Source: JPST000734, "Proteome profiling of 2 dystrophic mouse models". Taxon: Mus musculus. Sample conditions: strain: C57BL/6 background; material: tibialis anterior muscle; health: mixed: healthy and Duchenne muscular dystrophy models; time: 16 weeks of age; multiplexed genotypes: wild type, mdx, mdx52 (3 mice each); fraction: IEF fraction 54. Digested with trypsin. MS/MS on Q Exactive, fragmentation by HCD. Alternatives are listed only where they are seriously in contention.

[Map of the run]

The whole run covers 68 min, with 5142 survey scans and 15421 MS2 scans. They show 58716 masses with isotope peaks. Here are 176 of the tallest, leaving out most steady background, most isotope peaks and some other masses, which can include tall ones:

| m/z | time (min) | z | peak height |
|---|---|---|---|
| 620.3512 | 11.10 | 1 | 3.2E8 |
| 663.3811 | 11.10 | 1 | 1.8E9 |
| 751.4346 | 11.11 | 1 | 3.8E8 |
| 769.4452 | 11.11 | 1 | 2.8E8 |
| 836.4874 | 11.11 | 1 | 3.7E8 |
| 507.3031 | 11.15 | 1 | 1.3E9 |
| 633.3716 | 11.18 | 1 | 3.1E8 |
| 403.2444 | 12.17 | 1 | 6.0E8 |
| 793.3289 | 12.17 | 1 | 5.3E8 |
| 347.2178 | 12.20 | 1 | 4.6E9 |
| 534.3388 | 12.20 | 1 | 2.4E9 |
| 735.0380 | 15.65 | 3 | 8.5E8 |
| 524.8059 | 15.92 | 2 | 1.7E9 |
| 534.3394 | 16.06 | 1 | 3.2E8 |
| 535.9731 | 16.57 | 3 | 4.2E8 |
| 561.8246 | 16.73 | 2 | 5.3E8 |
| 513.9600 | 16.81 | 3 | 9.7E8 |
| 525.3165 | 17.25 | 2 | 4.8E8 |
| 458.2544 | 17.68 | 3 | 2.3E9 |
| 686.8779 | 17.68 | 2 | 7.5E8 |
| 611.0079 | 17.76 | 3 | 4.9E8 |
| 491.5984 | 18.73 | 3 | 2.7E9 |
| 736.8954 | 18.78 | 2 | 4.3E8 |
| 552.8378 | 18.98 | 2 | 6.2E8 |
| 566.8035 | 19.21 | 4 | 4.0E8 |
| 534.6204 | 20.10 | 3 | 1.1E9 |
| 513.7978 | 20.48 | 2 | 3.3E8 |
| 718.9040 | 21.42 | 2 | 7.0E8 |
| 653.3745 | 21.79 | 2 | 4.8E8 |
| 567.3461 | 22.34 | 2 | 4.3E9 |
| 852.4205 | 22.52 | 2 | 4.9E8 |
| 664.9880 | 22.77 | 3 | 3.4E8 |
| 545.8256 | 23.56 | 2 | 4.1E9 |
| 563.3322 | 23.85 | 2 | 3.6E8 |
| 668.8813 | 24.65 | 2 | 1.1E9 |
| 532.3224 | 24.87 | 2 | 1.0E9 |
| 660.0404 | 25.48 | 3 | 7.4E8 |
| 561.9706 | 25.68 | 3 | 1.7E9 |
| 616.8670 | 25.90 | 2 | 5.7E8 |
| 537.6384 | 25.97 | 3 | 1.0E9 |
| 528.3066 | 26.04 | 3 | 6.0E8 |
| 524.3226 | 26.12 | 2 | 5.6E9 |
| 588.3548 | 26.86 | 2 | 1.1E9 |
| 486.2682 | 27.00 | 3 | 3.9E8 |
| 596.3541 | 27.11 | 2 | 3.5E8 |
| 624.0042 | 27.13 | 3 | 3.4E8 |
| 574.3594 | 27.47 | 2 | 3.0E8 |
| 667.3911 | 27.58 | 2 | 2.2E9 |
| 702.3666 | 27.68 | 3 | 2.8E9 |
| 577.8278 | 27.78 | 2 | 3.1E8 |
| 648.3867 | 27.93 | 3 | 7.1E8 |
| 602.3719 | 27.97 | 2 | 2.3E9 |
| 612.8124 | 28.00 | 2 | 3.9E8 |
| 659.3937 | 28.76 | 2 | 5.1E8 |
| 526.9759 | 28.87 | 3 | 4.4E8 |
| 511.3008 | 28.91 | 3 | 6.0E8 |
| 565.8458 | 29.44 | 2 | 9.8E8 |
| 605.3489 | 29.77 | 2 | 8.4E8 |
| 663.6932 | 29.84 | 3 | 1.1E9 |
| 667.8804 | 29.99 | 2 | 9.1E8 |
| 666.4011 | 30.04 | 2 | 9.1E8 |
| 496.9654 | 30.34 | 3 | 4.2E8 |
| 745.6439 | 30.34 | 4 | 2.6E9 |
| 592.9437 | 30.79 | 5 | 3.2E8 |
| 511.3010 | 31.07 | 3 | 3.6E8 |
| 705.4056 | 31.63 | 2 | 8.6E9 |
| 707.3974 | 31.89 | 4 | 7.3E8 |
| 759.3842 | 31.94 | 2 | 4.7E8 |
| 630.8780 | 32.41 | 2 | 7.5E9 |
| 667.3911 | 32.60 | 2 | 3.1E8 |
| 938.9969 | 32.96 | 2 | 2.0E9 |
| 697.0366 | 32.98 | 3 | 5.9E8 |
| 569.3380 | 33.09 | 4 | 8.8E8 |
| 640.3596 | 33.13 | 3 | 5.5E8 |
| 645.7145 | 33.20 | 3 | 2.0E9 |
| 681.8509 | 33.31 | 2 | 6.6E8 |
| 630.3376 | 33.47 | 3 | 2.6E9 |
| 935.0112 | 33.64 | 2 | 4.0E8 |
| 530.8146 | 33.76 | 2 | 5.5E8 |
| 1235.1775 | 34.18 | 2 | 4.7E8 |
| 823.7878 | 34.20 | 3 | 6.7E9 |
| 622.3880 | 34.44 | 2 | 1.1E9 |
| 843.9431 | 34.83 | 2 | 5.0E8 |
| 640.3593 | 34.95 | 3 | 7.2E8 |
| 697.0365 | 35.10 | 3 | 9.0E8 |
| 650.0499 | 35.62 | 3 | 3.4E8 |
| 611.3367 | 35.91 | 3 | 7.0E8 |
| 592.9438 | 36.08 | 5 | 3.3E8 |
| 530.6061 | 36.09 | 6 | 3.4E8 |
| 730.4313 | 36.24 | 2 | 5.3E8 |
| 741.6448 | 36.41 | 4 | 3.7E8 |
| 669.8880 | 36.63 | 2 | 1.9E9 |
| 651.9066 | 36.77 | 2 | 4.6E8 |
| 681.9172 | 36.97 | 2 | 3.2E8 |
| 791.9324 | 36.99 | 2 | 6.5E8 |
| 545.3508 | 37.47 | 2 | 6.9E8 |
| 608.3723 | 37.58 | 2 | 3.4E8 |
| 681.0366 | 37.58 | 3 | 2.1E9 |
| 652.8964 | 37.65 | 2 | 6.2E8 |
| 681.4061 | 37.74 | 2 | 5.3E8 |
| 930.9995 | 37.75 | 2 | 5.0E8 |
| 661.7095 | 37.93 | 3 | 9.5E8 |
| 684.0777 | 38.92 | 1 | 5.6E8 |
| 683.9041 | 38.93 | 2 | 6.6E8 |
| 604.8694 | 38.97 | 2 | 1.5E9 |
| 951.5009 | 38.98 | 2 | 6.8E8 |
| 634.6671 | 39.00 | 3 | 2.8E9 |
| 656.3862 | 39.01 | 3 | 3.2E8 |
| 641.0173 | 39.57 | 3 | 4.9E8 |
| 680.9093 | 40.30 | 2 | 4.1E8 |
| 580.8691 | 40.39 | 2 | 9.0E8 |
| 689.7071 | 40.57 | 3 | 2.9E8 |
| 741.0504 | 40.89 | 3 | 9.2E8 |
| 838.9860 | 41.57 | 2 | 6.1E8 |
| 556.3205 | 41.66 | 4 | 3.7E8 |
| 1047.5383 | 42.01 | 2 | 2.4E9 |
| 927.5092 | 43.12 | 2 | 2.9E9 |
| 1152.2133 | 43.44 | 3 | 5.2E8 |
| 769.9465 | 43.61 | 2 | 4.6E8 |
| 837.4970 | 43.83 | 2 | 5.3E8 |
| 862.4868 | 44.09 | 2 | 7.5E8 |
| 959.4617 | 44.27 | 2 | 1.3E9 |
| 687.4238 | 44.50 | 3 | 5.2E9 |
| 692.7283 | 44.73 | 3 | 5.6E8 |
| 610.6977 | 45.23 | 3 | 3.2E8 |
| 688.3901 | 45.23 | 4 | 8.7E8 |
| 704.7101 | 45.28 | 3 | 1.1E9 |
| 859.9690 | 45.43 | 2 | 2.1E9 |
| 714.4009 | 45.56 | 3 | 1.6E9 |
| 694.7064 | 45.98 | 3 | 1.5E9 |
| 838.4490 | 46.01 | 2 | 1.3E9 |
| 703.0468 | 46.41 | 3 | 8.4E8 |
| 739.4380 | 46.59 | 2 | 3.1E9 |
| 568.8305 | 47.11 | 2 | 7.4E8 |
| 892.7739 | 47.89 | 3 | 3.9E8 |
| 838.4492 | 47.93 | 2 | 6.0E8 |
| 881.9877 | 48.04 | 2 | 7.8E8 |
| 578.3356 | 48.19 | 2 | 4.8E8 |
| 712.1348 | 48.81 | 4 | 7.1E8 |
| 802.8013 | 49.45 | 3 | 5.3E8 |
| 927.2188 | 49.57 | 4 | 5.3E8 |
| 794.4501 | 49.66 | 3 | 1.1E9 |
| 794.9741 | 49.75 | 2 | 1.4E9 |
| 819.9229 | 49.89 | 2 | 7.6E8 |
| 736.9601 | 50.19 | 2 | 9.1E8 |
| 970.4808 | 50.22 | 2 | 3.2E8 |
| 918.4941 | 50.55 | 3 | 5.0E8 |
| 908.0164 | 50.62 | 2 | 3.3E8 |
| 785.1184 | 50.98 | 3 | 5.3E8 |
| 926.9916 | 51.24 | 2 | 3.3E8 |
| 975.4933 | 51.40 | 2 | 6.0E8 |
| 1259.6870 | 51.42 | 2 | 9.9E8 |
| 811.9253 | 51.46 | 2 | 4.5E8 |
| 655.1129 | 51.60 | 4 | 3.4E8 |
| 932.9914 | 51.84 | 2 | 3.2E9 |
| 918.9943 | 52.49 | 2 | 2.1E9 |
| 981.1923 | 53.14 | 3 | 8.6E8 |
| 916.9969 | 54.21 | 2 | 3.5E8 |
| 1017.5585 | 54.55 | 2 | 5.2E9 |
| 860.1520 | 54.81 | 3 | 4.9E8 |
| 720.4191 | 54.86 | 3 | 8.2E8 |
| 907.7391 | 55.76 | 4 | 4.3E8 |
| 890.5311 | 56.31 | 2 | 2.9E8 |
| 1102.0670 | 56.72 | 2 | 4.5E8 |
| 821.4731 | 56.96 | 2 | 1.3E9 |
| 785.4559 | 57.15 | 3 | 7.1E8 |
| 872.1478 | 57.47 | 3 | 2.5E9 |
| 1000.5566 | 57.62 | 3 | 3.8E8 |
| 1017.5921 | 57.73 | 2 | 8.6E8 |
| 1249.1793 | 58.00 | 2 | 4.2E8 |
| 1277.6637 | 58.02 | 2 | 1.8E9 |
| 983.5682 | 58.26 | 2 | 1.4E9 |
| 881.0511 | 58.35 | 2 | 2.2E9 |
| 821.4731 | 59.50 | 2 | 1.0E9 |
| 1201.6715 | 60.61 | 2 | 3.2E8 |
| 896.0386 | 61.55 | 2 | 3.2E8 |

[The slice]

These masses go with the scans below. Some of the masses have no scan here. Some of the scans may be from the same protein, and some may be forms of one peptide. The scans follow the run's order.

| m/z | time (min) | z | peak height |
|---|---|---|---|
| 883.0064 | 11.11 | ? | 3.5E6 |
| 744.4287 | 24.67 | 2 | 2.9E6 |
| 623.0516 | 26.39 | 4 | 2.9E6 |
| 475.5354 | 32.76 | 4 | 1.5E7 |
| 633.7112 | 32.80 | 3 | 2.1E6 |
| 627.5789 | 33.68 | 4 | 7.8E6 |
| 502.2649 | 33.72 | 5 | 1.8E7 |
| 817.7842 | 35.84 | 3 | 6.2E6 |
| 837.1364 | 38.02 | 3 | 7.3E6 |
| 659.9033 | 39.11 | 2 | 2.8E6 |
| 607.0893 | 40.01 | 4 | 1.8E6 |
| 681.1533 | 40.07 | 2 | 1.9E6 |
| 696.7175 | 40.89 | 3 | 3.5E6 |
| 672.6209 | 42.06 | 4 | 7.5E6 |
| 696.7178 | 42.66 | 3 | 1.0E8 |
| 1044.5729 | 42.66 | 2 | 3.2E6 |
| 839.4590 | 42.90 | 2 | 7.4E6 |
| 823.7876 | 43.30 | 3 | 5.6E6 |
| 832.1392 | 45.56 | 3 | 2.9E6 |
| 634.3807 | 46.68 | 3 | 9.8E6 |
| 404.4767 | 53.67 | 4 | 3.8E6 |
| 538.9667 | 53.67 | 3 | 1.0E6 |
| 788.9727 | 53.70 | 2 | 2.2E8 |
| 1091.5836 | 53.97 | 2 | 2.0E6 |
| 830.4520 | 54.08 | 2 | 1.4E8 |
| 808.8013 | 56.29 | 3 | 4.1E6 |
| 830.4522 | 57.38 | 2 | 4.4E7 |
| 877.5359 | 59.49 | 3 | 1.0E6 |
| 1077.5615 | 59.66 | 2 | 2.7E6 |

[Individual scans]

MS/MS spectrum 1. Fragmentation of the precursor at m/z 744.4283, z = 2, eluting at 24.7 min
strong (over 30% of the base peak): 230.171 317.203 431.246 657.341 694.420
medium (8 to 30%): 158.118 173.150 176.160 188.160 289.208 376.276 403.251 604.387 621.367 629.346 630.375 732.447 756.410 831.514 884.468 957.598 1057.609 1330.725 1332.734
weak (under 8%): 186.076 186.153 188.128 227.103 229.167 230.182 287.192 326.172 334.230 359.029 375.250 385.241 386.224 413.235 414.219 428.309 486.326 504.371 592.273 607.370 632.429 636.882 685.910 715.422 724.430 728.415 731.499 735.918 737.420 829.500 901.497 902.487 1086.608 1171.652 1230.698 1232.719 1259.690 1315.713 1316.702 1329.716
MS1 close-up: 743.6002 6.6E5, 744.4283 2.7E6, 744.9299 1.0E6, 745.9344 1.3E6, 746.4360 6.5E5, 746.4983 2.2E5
Peptide call: (tmt)-SNPEVQK(succ)K(tmt), probability 90%
Peaks accounted for:
227.103,int. PE
230.171,intact tag
289.208,a_1
317.203,b_1
326.172,int. PEV
376.276,y_1
403.251,a_2
413.235,b_2-H2O
414.219,b_2-NH3
431.246,b_2
604.387,y_2
629.346,a_4
657.341,b_4
715.422,y_3-NH3
728.415,a_5
732.447,y_3
735.918,prec-NH3^2
756.410,b_5
831.514,y_4
884.468,b_6
1057.609,y_6
1171.652,y_7

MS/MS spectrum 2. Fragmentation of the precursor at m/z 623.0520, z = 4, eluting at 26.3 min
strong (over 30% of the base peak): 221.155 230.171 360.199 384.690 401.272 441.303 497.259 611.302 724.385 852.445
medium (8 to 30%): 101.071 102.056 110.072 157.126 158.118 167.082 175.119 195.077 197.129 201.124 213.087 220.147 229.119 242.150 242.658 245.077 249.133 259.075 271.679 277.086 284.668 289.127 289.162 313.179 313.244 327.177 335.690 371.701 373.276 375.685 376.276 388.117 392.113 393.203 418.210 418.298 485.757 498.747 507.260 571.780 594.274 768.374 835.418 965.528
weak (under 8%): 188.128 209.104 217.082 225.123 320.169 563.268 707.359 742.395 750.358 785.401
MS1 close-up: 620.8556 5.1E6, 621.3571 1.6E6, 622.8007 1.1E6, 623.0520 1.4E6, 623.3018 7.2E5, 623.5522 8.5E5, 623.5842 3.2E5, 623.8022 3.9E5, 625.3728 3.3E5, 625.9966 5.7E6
Peptide call: (tmt)-K(succ)M(ox)EGDLNEMEIQLNHANR isolated at M+2, probability 25% or (tmt)-K(succ)MEGDLNEM(ox)EIQLNHANR isolated at M+2, probability 15% or none of these, probability 60%
Too few site-determining ions to place the modification firmly.
Peaks accounted for (best match):
101.071,immonium Q
102.056,immonium E
110.072,immonium H
175.119,y_1
230.171,intact tag
249.133,y_4^2
289.162,y_2
360.199,y_3
418.210,y_7-NH3^2
497.259,y_4
594.274,y_5-NH3
611.302,y_5
707.359,y_6-NH3
724.385,y_6
835.418,y_7-NH3
852.445,y_7
965.528,y_8

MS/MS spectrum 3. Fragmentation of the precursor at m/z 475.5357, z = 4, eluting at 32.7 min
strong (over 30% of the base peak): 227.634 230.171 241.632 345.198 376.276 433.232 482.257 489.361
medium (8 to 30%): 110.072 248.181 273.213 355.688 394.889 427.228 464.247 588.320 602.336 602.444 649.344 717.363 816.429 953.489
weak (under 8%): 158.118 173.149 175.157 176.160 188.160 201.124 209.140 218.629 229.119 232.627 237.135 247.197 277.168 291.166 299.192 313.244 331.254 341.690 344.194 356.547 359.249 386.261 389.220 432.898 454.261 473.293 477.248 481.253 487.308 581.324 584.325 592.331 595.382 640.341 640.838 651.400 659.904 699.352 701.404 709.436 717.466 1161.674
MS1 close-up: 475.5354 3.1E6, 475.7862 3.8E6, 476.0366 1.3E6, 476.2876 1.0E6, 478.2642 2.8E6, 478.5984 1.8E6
Peptide call: (tmt)-DHVEK(tmt)DDIIK(tmt), probability 99%
Peaks accounted for:
110.072,immonium H
201.124,int. VE-CO
209.140,int. HV-CO
229.119,int. VE
230.171,intact tag
232.627,b_2-H2O^2
237.135,int. HV
241.632,b_2^2
291.166,b_3^2
345.198,b_1
355.688,b_4^2
356.547,b_5^3
359.249,y_1-NH3
376.276,y_1
394.889,b_6^3
433.232,b_7^3
454.261,a_2
464.247,b_2-H2O
473.293,y_8^3
482.257,b_2
487.308,int. EK(tmt)
489.361,y_2
581.324,b_3
584.325,int. EK(tmt)D-H2O
588.320,int. K(tmt)DD
595.382,y_6^2
602.336,int. EK(tmt)D
602.444,y_3
640.341,b_7-H2O^2
649.344,b_7^2
659.904,y_7^2
701.404,int. VEK(tmt)D
709.436,y_8^2
717.363,int. EK(tmt)DD
717.466,y_4

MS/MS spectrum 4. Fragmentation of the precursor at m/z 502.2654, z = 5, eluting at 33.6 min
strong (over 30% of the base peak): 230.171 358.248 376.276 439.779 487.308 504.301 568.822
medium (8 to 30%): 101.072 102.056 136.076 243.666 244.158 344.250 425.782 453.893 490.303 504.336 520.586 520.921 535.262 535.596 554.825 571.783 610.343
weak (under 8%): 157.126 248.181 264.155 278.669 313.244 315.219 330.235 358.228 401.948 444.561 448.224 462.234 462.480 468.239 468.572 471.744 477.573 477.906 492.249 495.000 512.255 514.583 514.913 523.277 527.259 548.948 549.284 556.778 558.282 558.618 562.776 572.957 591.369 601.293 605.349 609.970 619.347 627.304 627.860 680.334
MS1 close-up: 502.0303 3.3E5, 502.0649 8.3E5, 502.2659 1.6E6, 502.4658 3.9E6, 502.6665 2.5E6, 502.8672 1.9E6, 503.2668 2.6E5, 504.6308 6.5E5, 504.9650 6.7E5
Peptide call: (tmt)-QK(tmt)YEETQAELEASQK(tmt) with a calcium ion in place of two protons (+37.947 Da) (unlocalised), probability 90%
Peaks accounted for:
101.072,immonium Q
102.056,immonium E
136.076,immonium Y
230.171,intact tag
244.158,y_2-NH3^2
330.235,a_1
358.228,b_1
358.248,b_2^2
376.276,y_1
439.779,b_3^2
471.744,y_6^2
487.308,y_2-NH3
504.301,b_4^2
504.336,y_2
527.259,y_7-H2O^2
562.776,y_8-H2O^2
568.822,b_5^2
571.783,y_8^2
591.369,y_3
610.343,b_6-H2O^2
619.347,b_6^2
627.304,y_9-NH3^2

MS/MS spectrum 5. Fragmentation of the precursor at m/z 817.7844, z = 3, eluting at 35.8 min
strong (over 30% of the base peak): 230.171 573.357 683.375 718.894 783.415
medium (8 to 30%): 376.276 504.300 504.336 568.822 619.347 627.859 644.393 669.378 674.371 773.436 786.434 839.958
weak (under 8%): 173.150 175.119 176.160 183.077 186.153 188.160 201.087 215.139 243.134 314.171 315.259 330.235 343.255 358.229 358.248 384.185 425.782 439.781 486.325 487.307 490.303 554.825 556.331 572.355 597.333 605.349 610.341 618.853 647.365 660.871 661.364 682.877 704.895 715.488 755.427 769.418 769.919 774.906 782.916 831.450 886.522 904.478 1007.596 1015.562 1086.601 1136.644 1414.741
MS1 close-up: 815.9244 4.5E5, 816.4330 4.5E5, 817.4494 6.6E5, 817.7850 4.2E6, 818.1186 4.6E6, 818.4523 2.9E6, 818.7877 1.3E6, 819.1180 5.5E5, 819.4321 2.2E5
Against scan 4, the neutral mass is about 55.96 Da lighter. The peaks in common include scan 4's b_1, b_2^2, b_3^2, b_4^2, b_5^2, b_6^2, y_1 and y_2.
Peptide call: (tmt)-QK(tmt)YEETQAELEAS(-h2o)QK(tmt), probability 90%
Peaks accounted for:
183.077,int. AE-H2O
201.087,int. AE
215.139,int. EL-CO
230.171,intact tag
243.134,int. EL
314.171,int. AEL
330.235,a_1
358.229,b_1
358.248,b_2^2
376.276,y_1
439.781,b_3^2
486.325,y_2-H2O
487.307,y_2-NH3
504.300,b_4^2
504.336,y_2
556.331,y_3-NH3
568.822,b_5^2
573.357,y_3
610.341,b_6-H2O^2
619.347,b_6^2
644.393,y_4
674.371,b_7-H2O^2
683.375,b_7^2
715.488,b_2
718.894,b_8^2
755.427,y_5-H2O
773.436,y_5
774.906,b_9-NH3^2
783.415,b_9^2
831.450,b_10-NH3^2
839.958,b_10^2
886.522,y_6
904.478,b_11^2
1007.596,b_4
1015.562,y_7
1086.601,y_8
1136.644,b_5

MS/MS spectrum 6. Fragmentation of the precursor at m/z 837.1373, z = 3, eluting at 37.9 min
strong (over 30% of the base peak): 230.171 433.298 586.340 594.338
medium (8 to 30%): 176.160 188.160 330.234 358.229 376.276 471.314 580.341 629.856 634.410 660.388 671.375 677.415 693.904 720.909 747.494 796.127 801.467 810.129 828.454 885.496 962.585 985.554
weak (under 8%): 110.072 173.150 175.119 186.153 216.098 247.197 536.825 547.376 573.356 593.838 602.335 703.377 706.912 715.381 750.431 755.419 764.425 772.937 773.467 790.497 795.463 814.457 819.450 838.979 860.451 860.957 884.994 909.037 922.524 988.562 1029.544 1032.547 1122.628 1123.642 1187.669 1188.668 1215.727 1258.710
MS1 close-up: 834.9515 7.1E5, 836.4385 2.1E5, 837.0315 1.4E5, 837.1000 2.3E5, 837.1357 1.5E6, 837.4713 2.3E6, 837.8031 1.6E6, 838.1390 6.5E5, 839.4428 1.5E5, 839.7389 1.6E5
Peptide call: (tmt)-QLDEK(tmt)DAM(ox)VSQLSR(cit)GK(tmt), probability 90%
Peaks accounted for:
216.098,int. SQ
230.171,intact tag
330.234,a_1
358.229,b_1
376.276,y_1
433.298,y_2
471.314,b_2
536.825,b_5^2
573.356,y_3-NH3
586.340,b_3
594.338,b_6^2
602.335,int. DEK(tmt)
629.856,b_7^2
660.388,y_4-NH3
677.415,y_4
703.377,b_8^2
715.381,b_4
773.467,y_5-NH3
790.497,y_5
860.451,b_11^2
860.957,b_11^2 isotope
988.562,y_7-NH3
1187.669,b_6
1188.668,b_6 isotope
1258.710,b_7

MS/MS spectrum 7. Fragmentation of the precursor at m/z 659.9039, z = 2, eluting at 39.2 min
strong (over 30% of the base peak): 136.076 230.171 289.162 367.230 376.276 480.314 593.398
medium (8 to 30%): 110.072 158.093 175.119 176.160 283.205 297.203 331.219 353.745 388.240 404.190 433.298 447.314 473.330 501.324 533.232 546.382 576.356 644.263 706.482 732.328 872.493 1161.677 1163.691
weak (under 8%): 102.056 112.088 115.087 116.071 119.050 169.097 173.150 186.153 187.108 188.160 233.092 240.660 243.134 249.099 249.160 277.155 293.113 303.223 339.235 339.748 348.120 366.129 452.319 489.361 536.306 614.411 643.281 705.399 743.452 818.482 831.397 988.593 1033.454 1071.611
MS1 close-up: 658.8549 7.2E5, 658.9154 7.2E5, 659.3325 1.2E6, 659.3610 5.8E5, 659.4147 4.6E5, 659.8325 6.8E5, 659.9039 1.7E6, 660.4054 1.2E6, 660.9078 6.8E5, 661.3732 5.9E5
Peptide call: (tmt)-TGILQ(deam)EAK(tmt), probability 99%
Peaks accounted for:
102.056,immonium E
230.171,intact tag
303.223,a_1
331.219,b_1
376.276,y_1
388.240,b_2
447.314,y_2
473.330,a_3
501.324,b_3
576.356,y_3
614.411,b_4
705.399,y_4
743.452,b_5
818.482,y_5
872.493,b_6
988.593,y_7

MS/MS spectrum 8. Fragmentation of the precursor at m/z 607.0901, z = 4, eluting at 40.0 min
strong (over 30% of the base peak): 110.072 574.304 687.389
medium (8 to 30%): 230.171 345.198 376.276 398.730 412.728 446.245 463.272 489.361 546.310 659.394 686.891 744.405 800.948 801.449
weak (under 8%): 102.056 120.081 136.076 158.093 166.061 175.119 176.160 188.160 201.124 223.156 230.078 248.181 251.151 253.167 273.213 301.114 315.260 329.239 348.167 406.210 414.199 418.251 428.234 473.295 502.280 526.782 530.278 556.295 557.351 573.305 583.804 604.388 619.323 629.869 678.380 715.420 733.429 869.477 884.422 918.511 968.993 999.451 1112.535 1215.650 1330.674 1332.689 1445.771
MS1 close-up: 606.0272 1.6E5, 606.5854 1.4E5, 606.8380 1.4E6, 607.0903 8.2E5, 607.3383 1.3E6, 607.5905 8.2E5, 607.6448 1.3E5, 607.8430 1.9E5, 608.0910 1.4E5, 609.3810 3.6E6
Peptide call: no reliable match

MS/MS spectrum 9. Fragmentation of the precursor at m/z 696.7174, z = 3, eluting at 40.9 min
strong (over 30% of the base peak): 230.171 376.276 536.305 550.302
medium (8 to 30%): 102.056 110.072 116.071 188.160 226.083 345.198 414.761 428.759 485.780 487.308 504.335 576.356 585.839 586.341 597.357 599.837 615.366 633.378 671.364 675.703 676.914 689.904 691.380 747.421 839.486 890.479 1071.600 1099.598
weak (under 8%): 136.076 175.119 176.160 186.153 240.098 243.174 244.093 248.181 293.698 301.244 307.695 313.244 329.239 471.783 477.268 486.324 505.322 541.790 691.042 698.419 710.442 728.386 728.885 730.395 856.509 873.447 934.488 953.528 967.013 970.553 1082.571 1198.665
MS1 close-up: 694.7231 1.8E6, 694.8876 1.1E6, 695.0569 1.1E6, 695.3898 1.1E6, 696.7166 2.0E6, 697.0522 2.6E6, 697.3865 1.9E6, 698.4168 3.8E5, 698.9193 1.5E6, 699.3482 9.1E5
Peptide call: (tmt)-VRELENEVE(me)NEQK(tmt), probability 90%
Peaks accounted for:
102.056,immonium E
226.083,int. EN-H2O
230.171,intact tag
243.174,b_2^2
244.093,int. EN
301.244,a_1
307.695,b_3^2
329.239,b_1
376.276,y_1
428.759,b_5^2
477.268,b_6-NH3^2
485.780,b_6^2
486.324,y_2-H2O
487.308,y_2-NH3
504.335,y_2
541.790,b_7-NH3^2
550.302,b_7^2
597.357,b_3-NH3
599.837,b_8^2
615.366,y_3-H2O
633.378,y_3
671.364,b_9^2
691.042,prec-NH3^3
691.380,prec-NH3^3 isotope
710.442,b_4-NH3
728.386,b_10^2
728.885,y_10-H2O^2
730.395,y_4-NH3
747.421,y_4
839.486,b_5-NH3
856.509,b_5
873.447,y_5-NH3
890.479,y_5
953.528,b_6-NH3
970.553,b_6
1071.600,a_7
1082.571,b_7-NH3
1099.598,b_7
1198.665,b_8

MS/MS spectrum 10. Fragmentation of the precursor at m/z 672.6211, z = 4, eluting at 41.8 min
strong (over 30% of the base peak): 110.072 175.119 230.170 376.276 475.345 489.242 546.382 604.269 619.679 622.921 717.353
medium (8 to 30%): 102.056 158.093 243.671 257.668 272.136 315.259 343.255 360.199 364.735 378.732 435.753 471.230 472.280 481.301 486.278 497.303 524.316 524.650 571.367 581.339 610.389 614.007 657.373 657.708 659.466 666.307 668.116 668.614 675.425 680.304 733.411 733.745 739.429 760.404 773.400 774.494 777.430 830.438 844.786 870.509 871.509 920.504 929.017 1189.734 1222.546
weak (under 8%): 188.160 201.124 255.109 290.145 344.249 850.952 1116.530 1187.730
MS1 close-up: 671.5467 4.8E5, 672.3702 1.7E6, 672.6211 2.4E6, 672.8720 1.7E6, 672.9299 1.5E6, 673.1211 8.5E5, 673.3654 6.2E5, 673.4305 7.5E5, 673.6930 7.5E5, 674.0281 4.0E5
Peptide call: (tmt)-RQIENTLK(tmt)EGNDILDEANR isolated at M+1, probability 99%
Peaks accounted for:
102.056,immonium E
158.093,y_1-NH3
175.119,y_1
230.170,intact tag
257.668,b_2^2
272.136,y_2-NH3
360.199,y_3
378.732,b_4^2
435.753,b_5^2
471.230,y_4-H2O
481.301,b_8^3
486.278,b_6^2
489.242,y_4
497.303,b_2-NH3
524.316,b_9^3
524.650,b_9^3 isotope
581.339,b_11^3
604.269,y_5
610.389,b_3-NH3
619.679,b_12^3
657.373,b_13^3
657.708,b_13^3 isotope
668.116,prec-NH3^4
717.353,y_6
733.411,b_15^3
733.745,b_15^3 isotope
739.429,b_4-NH3
830.438,y_7
871.509,b_11^2
920.504,b_12-NH3^2
929.017,b_12^2
1116.530,y_10

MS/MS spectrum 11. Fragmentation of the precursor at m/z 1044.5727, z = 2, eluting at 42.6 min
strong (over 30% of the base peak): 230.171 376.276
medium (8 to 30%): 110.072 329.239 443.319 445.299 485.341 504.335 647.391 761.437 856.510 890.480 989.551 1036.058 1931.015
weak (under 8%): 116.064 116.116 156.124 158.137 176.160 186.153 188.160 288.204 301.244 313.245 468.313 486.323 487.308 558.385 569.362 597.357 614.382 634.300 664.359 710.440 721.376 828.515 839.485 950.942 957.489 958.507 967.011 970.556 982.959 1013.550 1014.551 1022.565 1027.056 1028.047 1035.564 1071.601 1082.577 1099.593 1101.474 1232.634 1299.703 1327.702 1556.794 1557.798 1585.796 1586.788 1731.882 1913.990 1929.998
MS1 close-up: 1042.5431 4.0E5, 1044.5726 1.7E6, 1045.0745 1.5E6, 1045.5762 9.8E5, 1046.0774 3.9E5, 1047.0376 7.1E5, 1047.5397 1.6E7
The same neutral mass as scan 9, in a different charge state, but 2 min later. A modification may sit on another residue here, which would move the fragments between the two sites. The peaks in common include that scan's b_1, b_5, b_6, b_7, y_1, y_2 and y_5.
Peptide call: (tmt)-VRELENEVENE(me)QK(tmt), probability 90%
Peaks accounted for:
230.171,intact tag
301.244,a_1
329.239,b_1
376.276,y_1
468.313,b_2-NH3
485.341,b_2
486.323,y_2-H2O
487.308,y_2-NH3
504.335,y_2
597.357,b_3-NH3
614.382,b_3
647.391,y_3
664.359,b_9^2
710.440,b_4-NH3
721.376,b_10^2
761.437,y_4
828.515,a_5
839.485,b_5-NH3
856.510,b_5
890.480,y_5
970.556,b_6
989.551,y_6
1035.564,prec-H2O^2
1036.058,prec-NH3^2
1071.601,a_7
1082.577,b_7-NH3
1099.593,b_7
1232.634,y_8
1327.702,b_9
1585.796,y_11-H2O
1586.788,y_11-NH3

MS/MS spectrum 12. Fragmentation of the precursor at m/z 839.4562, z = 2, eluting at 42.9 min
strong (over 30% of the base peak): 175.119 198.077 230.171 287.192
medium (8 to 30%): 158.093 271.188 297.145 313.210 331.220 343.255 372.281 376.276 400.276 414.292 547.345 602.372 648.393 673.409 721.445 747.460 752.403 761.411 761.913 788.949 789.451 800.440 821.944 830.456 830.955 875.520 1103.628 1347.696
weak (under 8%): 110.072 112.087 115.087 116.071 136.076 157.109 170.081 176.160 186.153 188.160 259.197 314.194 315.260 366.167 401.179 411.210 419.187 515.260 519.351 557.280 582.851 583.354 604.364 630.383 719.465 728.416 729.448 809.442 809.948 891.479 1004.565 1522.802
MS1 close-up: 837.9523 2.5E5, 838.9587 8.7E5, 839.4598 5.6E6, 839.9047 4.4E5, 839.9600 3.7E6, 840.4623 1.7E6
Peptide call: (tmt)-GIFTVQIDEDRR, probability 90%
Peaks accounted for:
112.087,immonium R-NH3
157.109,y_1-H2O
158.093,y_1-NH3
175.119,y_1
230.171,intact tag
259.197,a_1
287.192,b_1
313.210,y_2-H2O
314.194,y_2-NH3
331.220,y_2
372.281,a_2
400.276,b_2
401.179,int. EDR
519.351,a_3
547.345,b_3
557.280,y_4-H2O
630.383,b_4-H2O
648.393,b_4
719.465,a_5
729.448,b_5-H2O
747.460,b_5
752.403,b_11^2
830.456,prec-H2O^2
830.955,prec-NH3^2
875.520,b_6
1103.628,b_8
1347.696,b_10

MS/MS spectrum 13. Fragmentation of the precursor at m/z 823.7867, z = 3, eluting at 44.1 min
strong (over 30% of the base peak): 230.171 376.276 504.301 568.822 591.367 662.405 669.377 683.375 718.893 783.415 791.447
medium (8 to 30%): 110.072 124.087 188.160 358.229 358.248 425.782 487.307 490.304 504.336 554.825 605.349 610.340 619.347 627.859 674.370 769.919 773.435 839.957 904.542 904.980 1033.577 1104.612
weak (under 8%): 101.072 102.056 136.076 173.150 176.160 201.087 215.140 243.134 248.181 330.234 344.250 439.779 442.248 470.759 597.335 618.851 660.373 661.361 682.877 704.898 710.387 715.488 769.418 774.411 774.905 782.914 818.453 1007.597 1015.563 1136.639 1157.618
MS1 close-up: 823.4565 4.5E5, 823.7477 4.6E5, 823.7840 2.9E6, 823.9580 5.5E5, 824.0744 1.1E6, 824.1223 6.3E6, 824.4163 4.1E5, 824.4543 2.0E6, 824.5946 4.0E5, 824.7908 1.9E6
Compared with scan 5, the neutral mass is about 18.01 Da heavier. The peaks in common include scan 5's b_5^2, b_6^2, b_7^2, b_8^2, b_9^2, b_10^2, y_1 and y_2. Shifted by that mass: that scan's y_3 to 591.367, y_4 to 662.405, y_5 to 791.447, y_7 to 1033.577, y_8 to 1104.612.
Peptide call: (tmt)-QK(tmt)YEETQAELEASQK(tmt), probability 99%
Peaks accounted for:
101.072,immonium Q
102.056,immonium E
136.076,immonium Y
201.087,int. AE
215.140,int. EL-CO
230.171,intact tag
243.134,int. EL
330.234,a_1
358.229,b_1
358.248,b_2^2
376.276,y_1
439.779,b_3^2
487.307,y_2-NH3
504.301,b_4^2
504.336,y_2
568.822,b_5^2
591.367,y_3
610.340,b_6-H2O^2
619.347,b_6^2
662.405,y_4
674.370,b_7-H2O^2
683.375,b_7^2
710.387,b_8-NH3^2
715.488,b_2
718.893,b_8^2
773.435,y_5-H2O
774.905,b_9-NH3^2
783.415,b_9^2
791.447,y_5
839.957,b_10^2
1007.597,b_4
1015.563,y_7-H2O
1033.577,y_7
1104.612,y_8
1136.639,b_5

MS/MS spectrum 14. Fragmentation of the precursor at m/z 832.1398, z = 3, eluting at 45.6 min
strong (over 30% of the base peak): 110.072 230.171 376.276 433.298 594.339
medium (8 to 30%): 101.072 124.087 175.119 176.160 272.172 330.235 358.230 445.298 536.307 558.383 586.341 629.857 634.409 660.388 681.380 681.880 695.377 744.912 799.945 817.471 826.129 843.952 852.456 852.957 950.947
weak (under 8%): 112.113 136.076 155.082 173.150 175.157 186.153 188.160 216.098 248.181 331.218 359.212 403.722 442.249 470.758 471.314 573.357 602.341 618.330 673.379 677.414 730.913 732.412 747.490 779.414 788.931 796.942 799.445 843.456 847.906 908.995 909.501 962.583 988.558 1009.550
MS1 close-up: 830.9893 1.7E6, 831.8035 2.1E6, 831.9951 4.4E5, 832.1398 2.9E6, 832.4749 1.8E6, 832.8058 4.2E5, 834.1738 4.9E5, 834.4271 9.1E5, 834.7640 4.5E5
Peptide call: (tmt)-QLDEK(tmt)DAMVSQ(deam)LSRGK(tmt) isolated at M+1, probability 70% or (tmt)-QLDEK(tmt)DAMVSQLSRGK(tmt) isolated at M+2, probability 15%
The extra dalton could be deamidation or an isotope peak.
Peaks accounted for (best match):
101.072,immonium Q
230.171,intact tag
330.235,a_1
358.230,b_1
376.276,y_1
433.298,y_2
471.314,b_2
586.341,b_3
594.339,b_6^2
629.857,b_7^2
695.377,b_8^2
744.912,b_9^2
826.129,prec-NH3^3
843.952,b_11-H2O^2
852.957,b_11^2
988.558,y_7-NH3

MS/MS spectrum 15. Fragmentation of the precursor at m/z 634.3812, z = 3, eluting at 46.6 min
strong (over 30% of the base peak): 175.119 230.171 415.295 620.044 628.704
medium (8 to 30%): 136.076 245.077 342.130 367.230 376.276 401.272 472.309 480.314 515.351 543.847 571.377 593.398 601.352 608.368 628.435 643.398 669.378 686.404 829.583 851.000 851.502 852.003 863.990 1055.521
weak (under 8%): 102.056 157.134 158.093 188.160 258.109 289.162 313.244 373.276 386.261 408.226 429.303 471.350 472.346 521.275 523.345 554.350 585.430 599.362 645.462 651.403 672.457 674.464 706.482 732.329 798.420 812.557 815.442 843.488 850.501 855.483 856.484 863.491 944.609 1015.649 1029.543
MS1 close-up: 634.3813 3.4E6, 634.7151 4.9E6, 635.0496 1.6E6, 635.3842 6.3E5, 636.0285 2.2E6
Peptide call: (tmt)-EDELVAAEGLLK(tmt)R, probability 45% or none of these, probability 55%
Peaks accounted for:
102.056,immonium E
158.093,y_1-NH3
175.119,y_1
230.171,intact tag
258.109,int. AEG
515.351,y_2-NH3
543.847,y_8^2
628.435,y_3-NH3
628.704,prec-NH3^3
645.462,y_3
815.442,b_5
855.483,b_12-NH3^2
944.609,y_6
1015.649,y_7

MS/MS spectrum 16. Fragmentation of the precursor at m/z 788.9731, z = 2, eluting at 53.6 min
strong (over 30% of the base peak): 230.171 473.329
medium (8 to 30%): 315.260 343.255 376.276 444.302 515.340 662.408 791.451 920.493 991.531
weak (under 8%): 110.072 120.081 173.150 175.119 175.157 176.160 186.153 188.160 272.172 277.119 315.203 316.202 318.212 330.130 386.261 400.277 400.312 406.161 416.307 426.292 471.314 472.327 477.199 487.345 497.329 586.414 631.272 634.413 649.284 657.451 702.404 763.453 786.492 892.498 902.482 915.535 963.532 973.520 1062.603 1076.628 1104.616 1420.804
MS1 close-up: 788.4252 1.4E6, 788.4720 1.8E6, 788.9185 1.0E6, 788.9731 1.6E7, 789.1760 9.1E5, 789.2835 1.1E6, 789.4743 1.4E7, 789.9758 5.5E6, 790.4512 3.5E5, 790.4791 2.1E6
Peptide call: (tmt)-LTAFEEAIPK(tmt), probability 99%
Peaks accounted for:
120.081,immonium F
230.171,intact tag
277.119,int. FE
315.260,a_1
330.130,int. EEA
343.255,b_1
376.276,y_1
406.161,int. FEE
416.307,a_2
426.292,b_2-H2O
444.302,b_2
473.329,y_2
477.199,int. AFEE
487.345,a_3
497.329,b_3-H2O
515.340,b_3
586.414,y_3
634.413,a_4
657.451,y_4
662.408,b_4
763.453,a_5
786.492,y_5
791.451,b_5
892.498,a_6
902.482,b_6-H2O
915.535,y_6
920.493,b_6
963.532,a_7
973.520,b_7-H2O
991.531,b_7
1062.603,y_7
1104.616,b_8

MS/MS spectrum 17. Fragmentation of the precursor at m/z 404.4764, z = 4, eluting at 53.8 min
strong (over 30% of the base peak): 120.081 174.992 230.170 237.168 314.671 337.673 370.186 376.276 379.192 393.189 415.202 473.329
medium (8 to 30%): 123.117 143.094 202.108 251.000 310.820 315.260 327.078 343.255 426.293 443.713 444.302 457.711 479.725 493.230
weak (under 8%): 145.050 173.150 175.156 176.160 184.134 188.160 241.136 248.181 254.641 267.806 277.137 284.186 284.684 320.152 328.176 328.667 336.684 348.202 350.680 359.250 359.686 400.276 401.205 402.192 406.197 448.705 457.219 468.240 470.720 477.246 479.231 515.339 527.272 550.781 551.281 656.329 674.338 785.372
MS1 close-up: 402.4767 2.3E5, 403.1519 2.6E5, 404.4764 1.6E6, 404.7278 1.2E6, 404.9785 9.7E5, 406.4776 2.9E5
Relative to scan 16, this peptide measures about 37.94 Da heavier. Recurring here: scan 16's b_1, b_2, b_3, y_1 and y_2.
Peptide call: (tmt)-LTAFEEAIPK(tmt) with a calcium ion in place of two protons (+37.947 Da); the site is not settled, probability 90%
Peaks accounted for:
120.081,immonium F
230.170,intact tag
237.168,y_2^2
315.260,a_1
343.255,b_1
359.250,y_1-NH3
376.276,y_1
426.293,b_2-H2O
444.302,b_2
468.240,y_6-H2O^2
473.329,y_2
477.246,y_6^2
515.339,b_3
550.781,y_7^2
551.281,y_7^2 isotope

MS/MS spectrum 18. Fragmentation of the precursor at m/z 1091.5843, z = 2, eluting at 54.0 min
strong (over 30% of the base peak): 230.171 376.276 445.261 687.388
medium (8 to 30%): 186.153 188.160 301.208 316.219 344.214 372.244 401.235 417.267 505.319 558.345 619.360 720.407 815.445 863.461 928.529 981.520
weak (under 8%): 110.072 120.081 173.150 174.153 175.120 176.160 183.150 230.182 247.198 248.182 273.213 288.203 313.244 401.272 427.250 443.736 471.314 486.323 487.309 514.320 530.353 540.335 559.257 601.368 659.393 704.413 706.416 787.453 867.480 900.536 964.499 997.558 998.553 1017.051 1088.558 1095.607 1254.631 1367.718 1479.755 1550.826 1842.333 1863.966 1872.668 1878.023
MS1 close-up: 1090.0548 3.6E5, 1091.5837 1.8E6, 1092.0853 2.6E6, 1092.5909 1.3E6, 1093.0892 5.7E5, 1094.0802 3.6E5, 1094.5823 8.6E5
Peptide call: (tmt)-NTLEQLC(cam)INFTNEK(tmt), probability 99%
Peaks accounted for:
120.081,immonium F
230.171,intact tag
316.219,a_1
344.214,b_1
376.276,y_1
417.267,a_2
427.250,b_2-H2O
445.261,b_2
487.309,y_2-H2O
505.319,y_2
530.353,a_3
540.335,b_3-H2O
558.345,b_3
619.360,y_3
659.393,a_4
687.388,b_4
720.407,y_4
787.453,a_5
815.445,b_5
867.480,y_5
900.536,a_6
928.529,b_6
964.499,y_6-NH3
981.520,y_6
1088.558,b_7
1254.631,y_8
1367.718,y_9

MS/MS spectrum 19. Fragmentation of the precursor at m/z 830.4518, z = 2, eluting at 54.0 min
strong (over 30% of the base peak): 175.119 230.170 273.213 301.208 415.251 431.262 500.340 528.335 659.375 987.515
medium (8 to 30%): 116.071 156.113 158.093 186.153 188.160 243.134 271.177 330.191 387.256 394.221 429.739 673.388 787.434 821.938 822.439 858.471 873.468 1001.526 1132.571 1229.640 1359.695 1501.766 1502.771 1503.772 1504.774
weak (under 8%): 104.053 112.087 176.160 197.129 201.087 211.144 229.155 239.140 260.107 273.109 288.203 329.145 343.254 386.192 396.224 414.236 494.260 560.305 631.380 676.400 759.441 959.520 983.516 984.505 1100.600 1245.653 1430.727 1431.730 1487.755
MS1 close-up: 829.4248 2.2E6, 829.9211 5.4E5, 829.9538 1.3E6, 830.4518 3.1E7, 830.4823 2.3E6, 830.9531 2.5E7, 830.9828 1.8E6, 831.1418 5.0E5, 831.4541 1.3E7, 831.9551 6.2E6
Peptide call: (tmt)-ANLMQAEIEE(me)LR, probability 90%
Peaks accounted for:
104.053,immonium M
112.087,immonium R-NH3
158.093,y_1-NH3
175.119,y_1
201.087,int. AE
230.170,intact tag
243.134,int. EI
260.107,int. MQ
271.177,y_2-NH3
273.109,int. EE(me)
273.213,a_1
288.203,y_2
301.208,b_1
329.145,int. QAE
386.192,int. IEE(me)
387.256,a_2
414.236,y_3-NH3
415.251,b_2
431.262,y_3
500.340,a_3
528.335,b_3
560.305,y_4
631.380,a_4
659.375,b_4
673.388,y_5
759.441,a_5
787.434,b_5
821.938,prec-NH3^2
822.439,prec-NH3^2 isotope
858.471,b_6
873.468,y_7
959.520,a_7
983.516,y_8-H2O
984.505,y_8-NH3
987.515,b_7
1001.526,y_8
1100.600,b_8
1132.571,y_9
1229.640,b_9
1245.653,y_10
1359.695,y_11

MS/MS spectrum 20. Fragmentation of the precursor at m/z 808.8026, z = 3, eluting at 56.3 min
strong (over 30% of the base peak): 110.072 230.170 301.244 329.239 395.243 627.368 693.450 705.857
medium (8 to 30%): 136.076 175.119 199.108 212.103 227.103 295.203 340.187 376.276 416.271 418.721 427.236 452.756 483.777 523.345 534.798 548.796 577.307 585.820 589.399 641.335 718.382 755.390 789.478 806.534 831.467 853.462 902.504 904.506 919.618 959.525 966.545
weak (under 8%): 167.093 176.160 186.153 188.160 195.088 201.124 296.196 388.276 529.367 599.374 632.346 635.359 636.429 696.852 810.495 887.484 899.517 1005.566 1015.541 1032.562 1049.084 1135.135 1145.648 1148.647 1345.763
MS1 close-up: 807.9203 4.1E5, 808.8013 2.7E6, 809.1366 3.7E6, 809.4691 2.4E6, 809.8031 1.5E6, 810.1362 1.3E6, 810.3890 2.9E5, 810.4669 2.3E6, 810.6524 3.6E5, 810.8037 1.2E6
Peptide call: (tmt)-VSPNPELLSLLQN(deam)AEGK(tmt)R, probability 99%
Peaks accounted for:
175.119,y_1
199.108,int. PE-CO
201.124,int. LS
212.103,int. PN
227.103,int. PE
230.170,intact tag
295.203,y_3^2
301.244,a_1
329.239,b_1
340.187,int. PEL
388.276,a_2
395.243,y_5^2
416.271,b_2
452.756,y_6^2
589.399,y_3
599.374,a_4
627.368,b_4
789.478,y_5
853.462,b_6
887.484,y_6-NH3
899.517,y_14^2
904.506,y_6
966.545,b_7
1015.541,y_7-NH3
1032.562,y_7
1145.648,y_8
1148.647,b_9-H2O
1345.763,y_10

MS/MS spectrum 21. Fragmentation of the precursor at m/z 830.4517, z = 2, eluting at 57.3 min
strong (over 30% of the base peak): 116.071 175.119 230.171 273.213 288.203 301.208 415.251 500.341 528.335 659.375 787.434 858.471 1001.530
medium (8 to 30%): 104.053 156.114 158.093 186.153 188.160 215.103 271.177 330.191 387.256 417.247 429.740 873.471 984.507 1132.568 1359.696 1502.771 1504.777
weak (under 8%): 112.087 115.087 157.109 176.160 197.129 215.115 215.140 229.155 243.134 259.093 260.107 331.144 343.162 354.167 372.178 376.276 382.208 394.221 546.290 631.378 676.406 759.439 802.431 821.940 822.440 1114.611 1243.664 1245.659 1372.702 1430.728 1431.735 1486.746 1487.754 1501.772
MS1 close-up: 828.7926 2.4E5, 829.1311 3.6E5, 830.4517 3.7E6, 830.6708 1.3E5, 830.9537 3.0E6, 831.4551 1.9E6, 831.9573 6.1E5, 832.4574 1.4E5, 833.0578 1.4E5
Same precursor as scan 19, but 3 min later. A modification may sit on another residue here, which would move the fragments between the two sites. Shared peaks include scan 19's b_5, b_6, y_1, y_2, y_7, y_9, y_10 and y_11.
Peptide call: (tmt)-ANLMQAE(me)IEELR, probability 70% or none of these, probability 30%
Peaks accounted for:
104.053,immonium M
112.087,immonium R-NH3
157.109,y_1-H2O
158.093,y_1-NH3
175.119,y_1
215.103,int. AE(me)
215.140,int. IE-CO
230.171,intact tag
243.134,int. IE
259.093,int. EE
260.107,int. MQ
271.177,y_2-NH3
273.213,a_1
288.203,y_2
301.208,b_1
331.144,int. MQA
343.162,int. QAE(me)
354.167,int. IEE-H2O
372.178,int. IEE
387.256,a_2
415.251,b_2
417.247,y_3
500.341,a_3
528.335,b_3
546.290,y_4
631.378,a_4
659.375,b_4
759.439,a_5
787.434,b_5
802.431,y_6
821.940,prec-NH3^2
822.440,prec-NH3^2 isotope
858.471,b_6
873.471,y_7
984.507,b_7-NH3
1001.530,b_7
1114.611,b_8
1132.568,y_9
1243.664,b_9
1245.659,y_10
1359.696,y_11
1372.702,b_10

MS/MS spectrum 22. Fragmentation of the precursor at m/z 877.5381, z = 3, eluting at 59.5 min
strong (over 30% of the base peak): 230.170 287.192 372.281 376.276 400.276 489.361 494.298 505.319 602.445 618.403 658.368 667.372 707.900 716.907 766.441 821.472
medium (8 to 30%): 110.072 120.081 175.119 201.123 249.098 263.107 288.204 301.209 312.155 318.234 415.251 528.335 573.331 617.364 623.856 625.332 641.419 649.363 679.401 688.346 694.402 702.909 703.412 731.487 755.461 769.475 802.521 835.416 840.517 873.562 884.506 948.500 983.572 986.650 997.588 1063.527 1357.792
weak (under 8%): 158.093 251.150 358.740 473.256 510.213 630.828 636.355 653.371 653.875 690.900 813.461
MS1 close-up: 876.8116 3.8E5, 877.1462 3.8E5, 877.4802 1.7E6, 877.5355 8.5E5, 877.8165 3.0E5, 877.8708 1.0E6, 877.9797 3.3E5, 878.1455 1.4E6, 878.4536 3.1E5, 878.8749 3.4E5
Peptide call: (tmt)-K(tmt)EVGDGTTSVVIIAAELLK(tmt), probability 99%
Peaks accounted for:
230.170,intact tag
358.740,b_2^2
376.276,y_1
489.361,y_2
494.298,b_5^2
573.331,b_7^2
602.445,y_3
623.856,b_8^2
658.368,b_9-H2O^2
667.372,b_9^2
707.900,b_10-H2O^2
716.907,b_10^2
731.487,y_4
766.441,b_11^2
802.521,y_5
873.562,y_6
986.650,y_7

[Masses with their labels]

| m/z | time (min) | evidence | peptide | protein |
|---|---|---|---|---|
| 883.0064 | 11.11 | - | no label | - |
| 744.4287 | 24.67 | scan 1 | (tmt)-SNPEVQK(succ)K(tmt) | Klhl41 |
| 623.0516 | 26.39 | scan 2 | (tmt)-K(succ)M(ox)EGDLNEMEIQLNHANR isolated at M+2 (only a guess) | Myh4 (or a close relative), if the peptide is right |
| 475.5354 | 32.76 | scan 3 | (tmt)-DHVEK(tmt)DDIIK(tmt) | Klhl41 |
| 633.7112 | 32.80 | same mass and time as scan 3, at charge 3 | (tmt)-DHVEK(tmt)DDIIK(tmt) | Klhl41 |
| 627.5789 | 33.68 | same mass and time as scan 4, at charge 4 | (tmt)-QK(tmt)YEETQAELEASQK(tmt) + a calcium ion in place of two protons (+37.947 Da) (site open) | Myh4 |
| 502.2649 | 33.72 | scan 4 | (tmt)-QK(tmt)YEETQAELEASQK(tmt) and a calcium ion in place of two protons (+37.947 Da), position not fixed by the fragments | Myh4 |
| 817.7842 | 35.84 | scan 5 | (tmt)-QK(tmt)YEETQAELEAS(-h2o)QK(tmt) | Myh4 |
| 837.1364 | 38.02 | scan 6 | (tmt)-QLDEK(tmt)DAM(ox)VSQLSR(cit)GK(tmt) | Myh4 |
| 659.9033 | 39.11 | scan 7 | (tmt)-TGILQ(deam)EAK(tmt) | Synpo2 |
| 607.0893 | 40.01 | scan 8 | no label | - |
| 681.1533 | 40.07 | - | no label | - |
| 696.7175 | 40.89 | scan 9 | (tmt)-VRELENEVE(me)NEQK(tmt) | Myh4 |
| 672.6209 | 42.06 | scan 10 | (tmt)-RQIENTLK(tmt)EGNDILDEANR isolated at M+1 | Lama2 |
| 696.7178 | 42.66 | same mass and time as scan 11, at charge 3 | (tmt)-VRELENEVENE(me)QK(tmt) | Myh4 |
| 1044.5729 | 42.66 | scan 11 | (tmt)-VRELENEVENE(me)QK(tmt) | Myh4 |
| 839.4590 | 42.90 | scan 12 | (tmt)-GIFTVQIDEDRR | Lama2 |
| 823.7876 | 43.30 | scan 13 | (tmt)-QK(tmt)YEETQAELEASQK(tmt) | Myh4 |
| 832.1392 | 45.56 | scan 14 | (tmt)-QLDEK(tmt)DAMVSQ(deam)LSRGK(tmt) isolated at M+1 (uncertain) | Myh4 |
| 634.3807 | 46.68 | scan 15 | (tmt)-EDELVAAEGLLK(tmt)R (only a guess) | Lama2, if the peptide is right |
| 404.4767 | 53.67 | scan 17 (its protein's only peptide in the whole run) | (tmt)-LTAFEEAIPK(tmt), carrying a calcium ion in place of two protons (+37.947 Da) at an undetermined site | Dnpep (rests on one peptide) |
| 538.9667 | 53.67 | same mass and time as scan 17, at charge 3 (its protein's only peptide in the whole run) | (tmt)-LTAFEEAIPK(tmt) with a calcium ion in place of two protons (+37.947 Da) (unlocalised) | Dnpep (rests on one peptide) |
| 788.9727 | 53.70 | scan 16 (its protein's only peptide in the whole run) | (tmt)-LTAFEEAIPK(tmt) | Dnpep (rests on one peptide) |
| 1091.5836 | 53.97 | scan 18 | (tmt)-NTLEQLC(cam)INFTNEK(tmt) | Myh4 |
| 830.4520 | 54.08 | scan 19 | (tmt)-ANLMQAEIEE(me)LR | Myh4 |
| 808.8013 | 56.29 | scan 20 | (tmt)-VSPNPELLSLLQN(deam)AEGK(tmt)R | Synpo2 |
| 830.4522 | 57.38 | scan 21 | (tmt)-ANLMQAE(me)IEELR (uncertain) | Myh4, if the peptide is right |
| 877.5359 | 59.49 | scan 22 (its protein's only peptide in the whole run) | (tmt)-K(tmt)EVGDGTTSVVIIAAELLK(tmt) | Tcp1 (rests on one peptide) |
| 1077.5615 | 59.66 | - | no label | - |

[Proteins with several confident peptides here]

- Scans 1 and 3: 2 peptides of Kelch-like protein 41 (Klhl41, A2AUC9). These scans cover residues 234-251 of its 606 residues.
- Scans 4, 5, 6, 9, 11, 13, 14, 18 and 19: 5 peptides of Myosin-4 (Myh4, Q5SX39). These scans cover residues 474-487, 1294-1309, 1462-1476, 1682-1693 and 1823-1835 of its 1939 residues. Scans 2 and 21 may belong here too.
- Scans 7 and 20: 2 peptides of Synaptopodin-2 (Synpo2, Q91YE8). These scans cover residues 673-680 and 696-713 of its 1087 residues.
- Scans 10 and 12: 2 peptides of Laminin subunit alpha-2 (Lama2, Q60675). These scans cover residues 1822-1840 and 2629-2640 of its 3118 residues. Scan 15 may belong here too.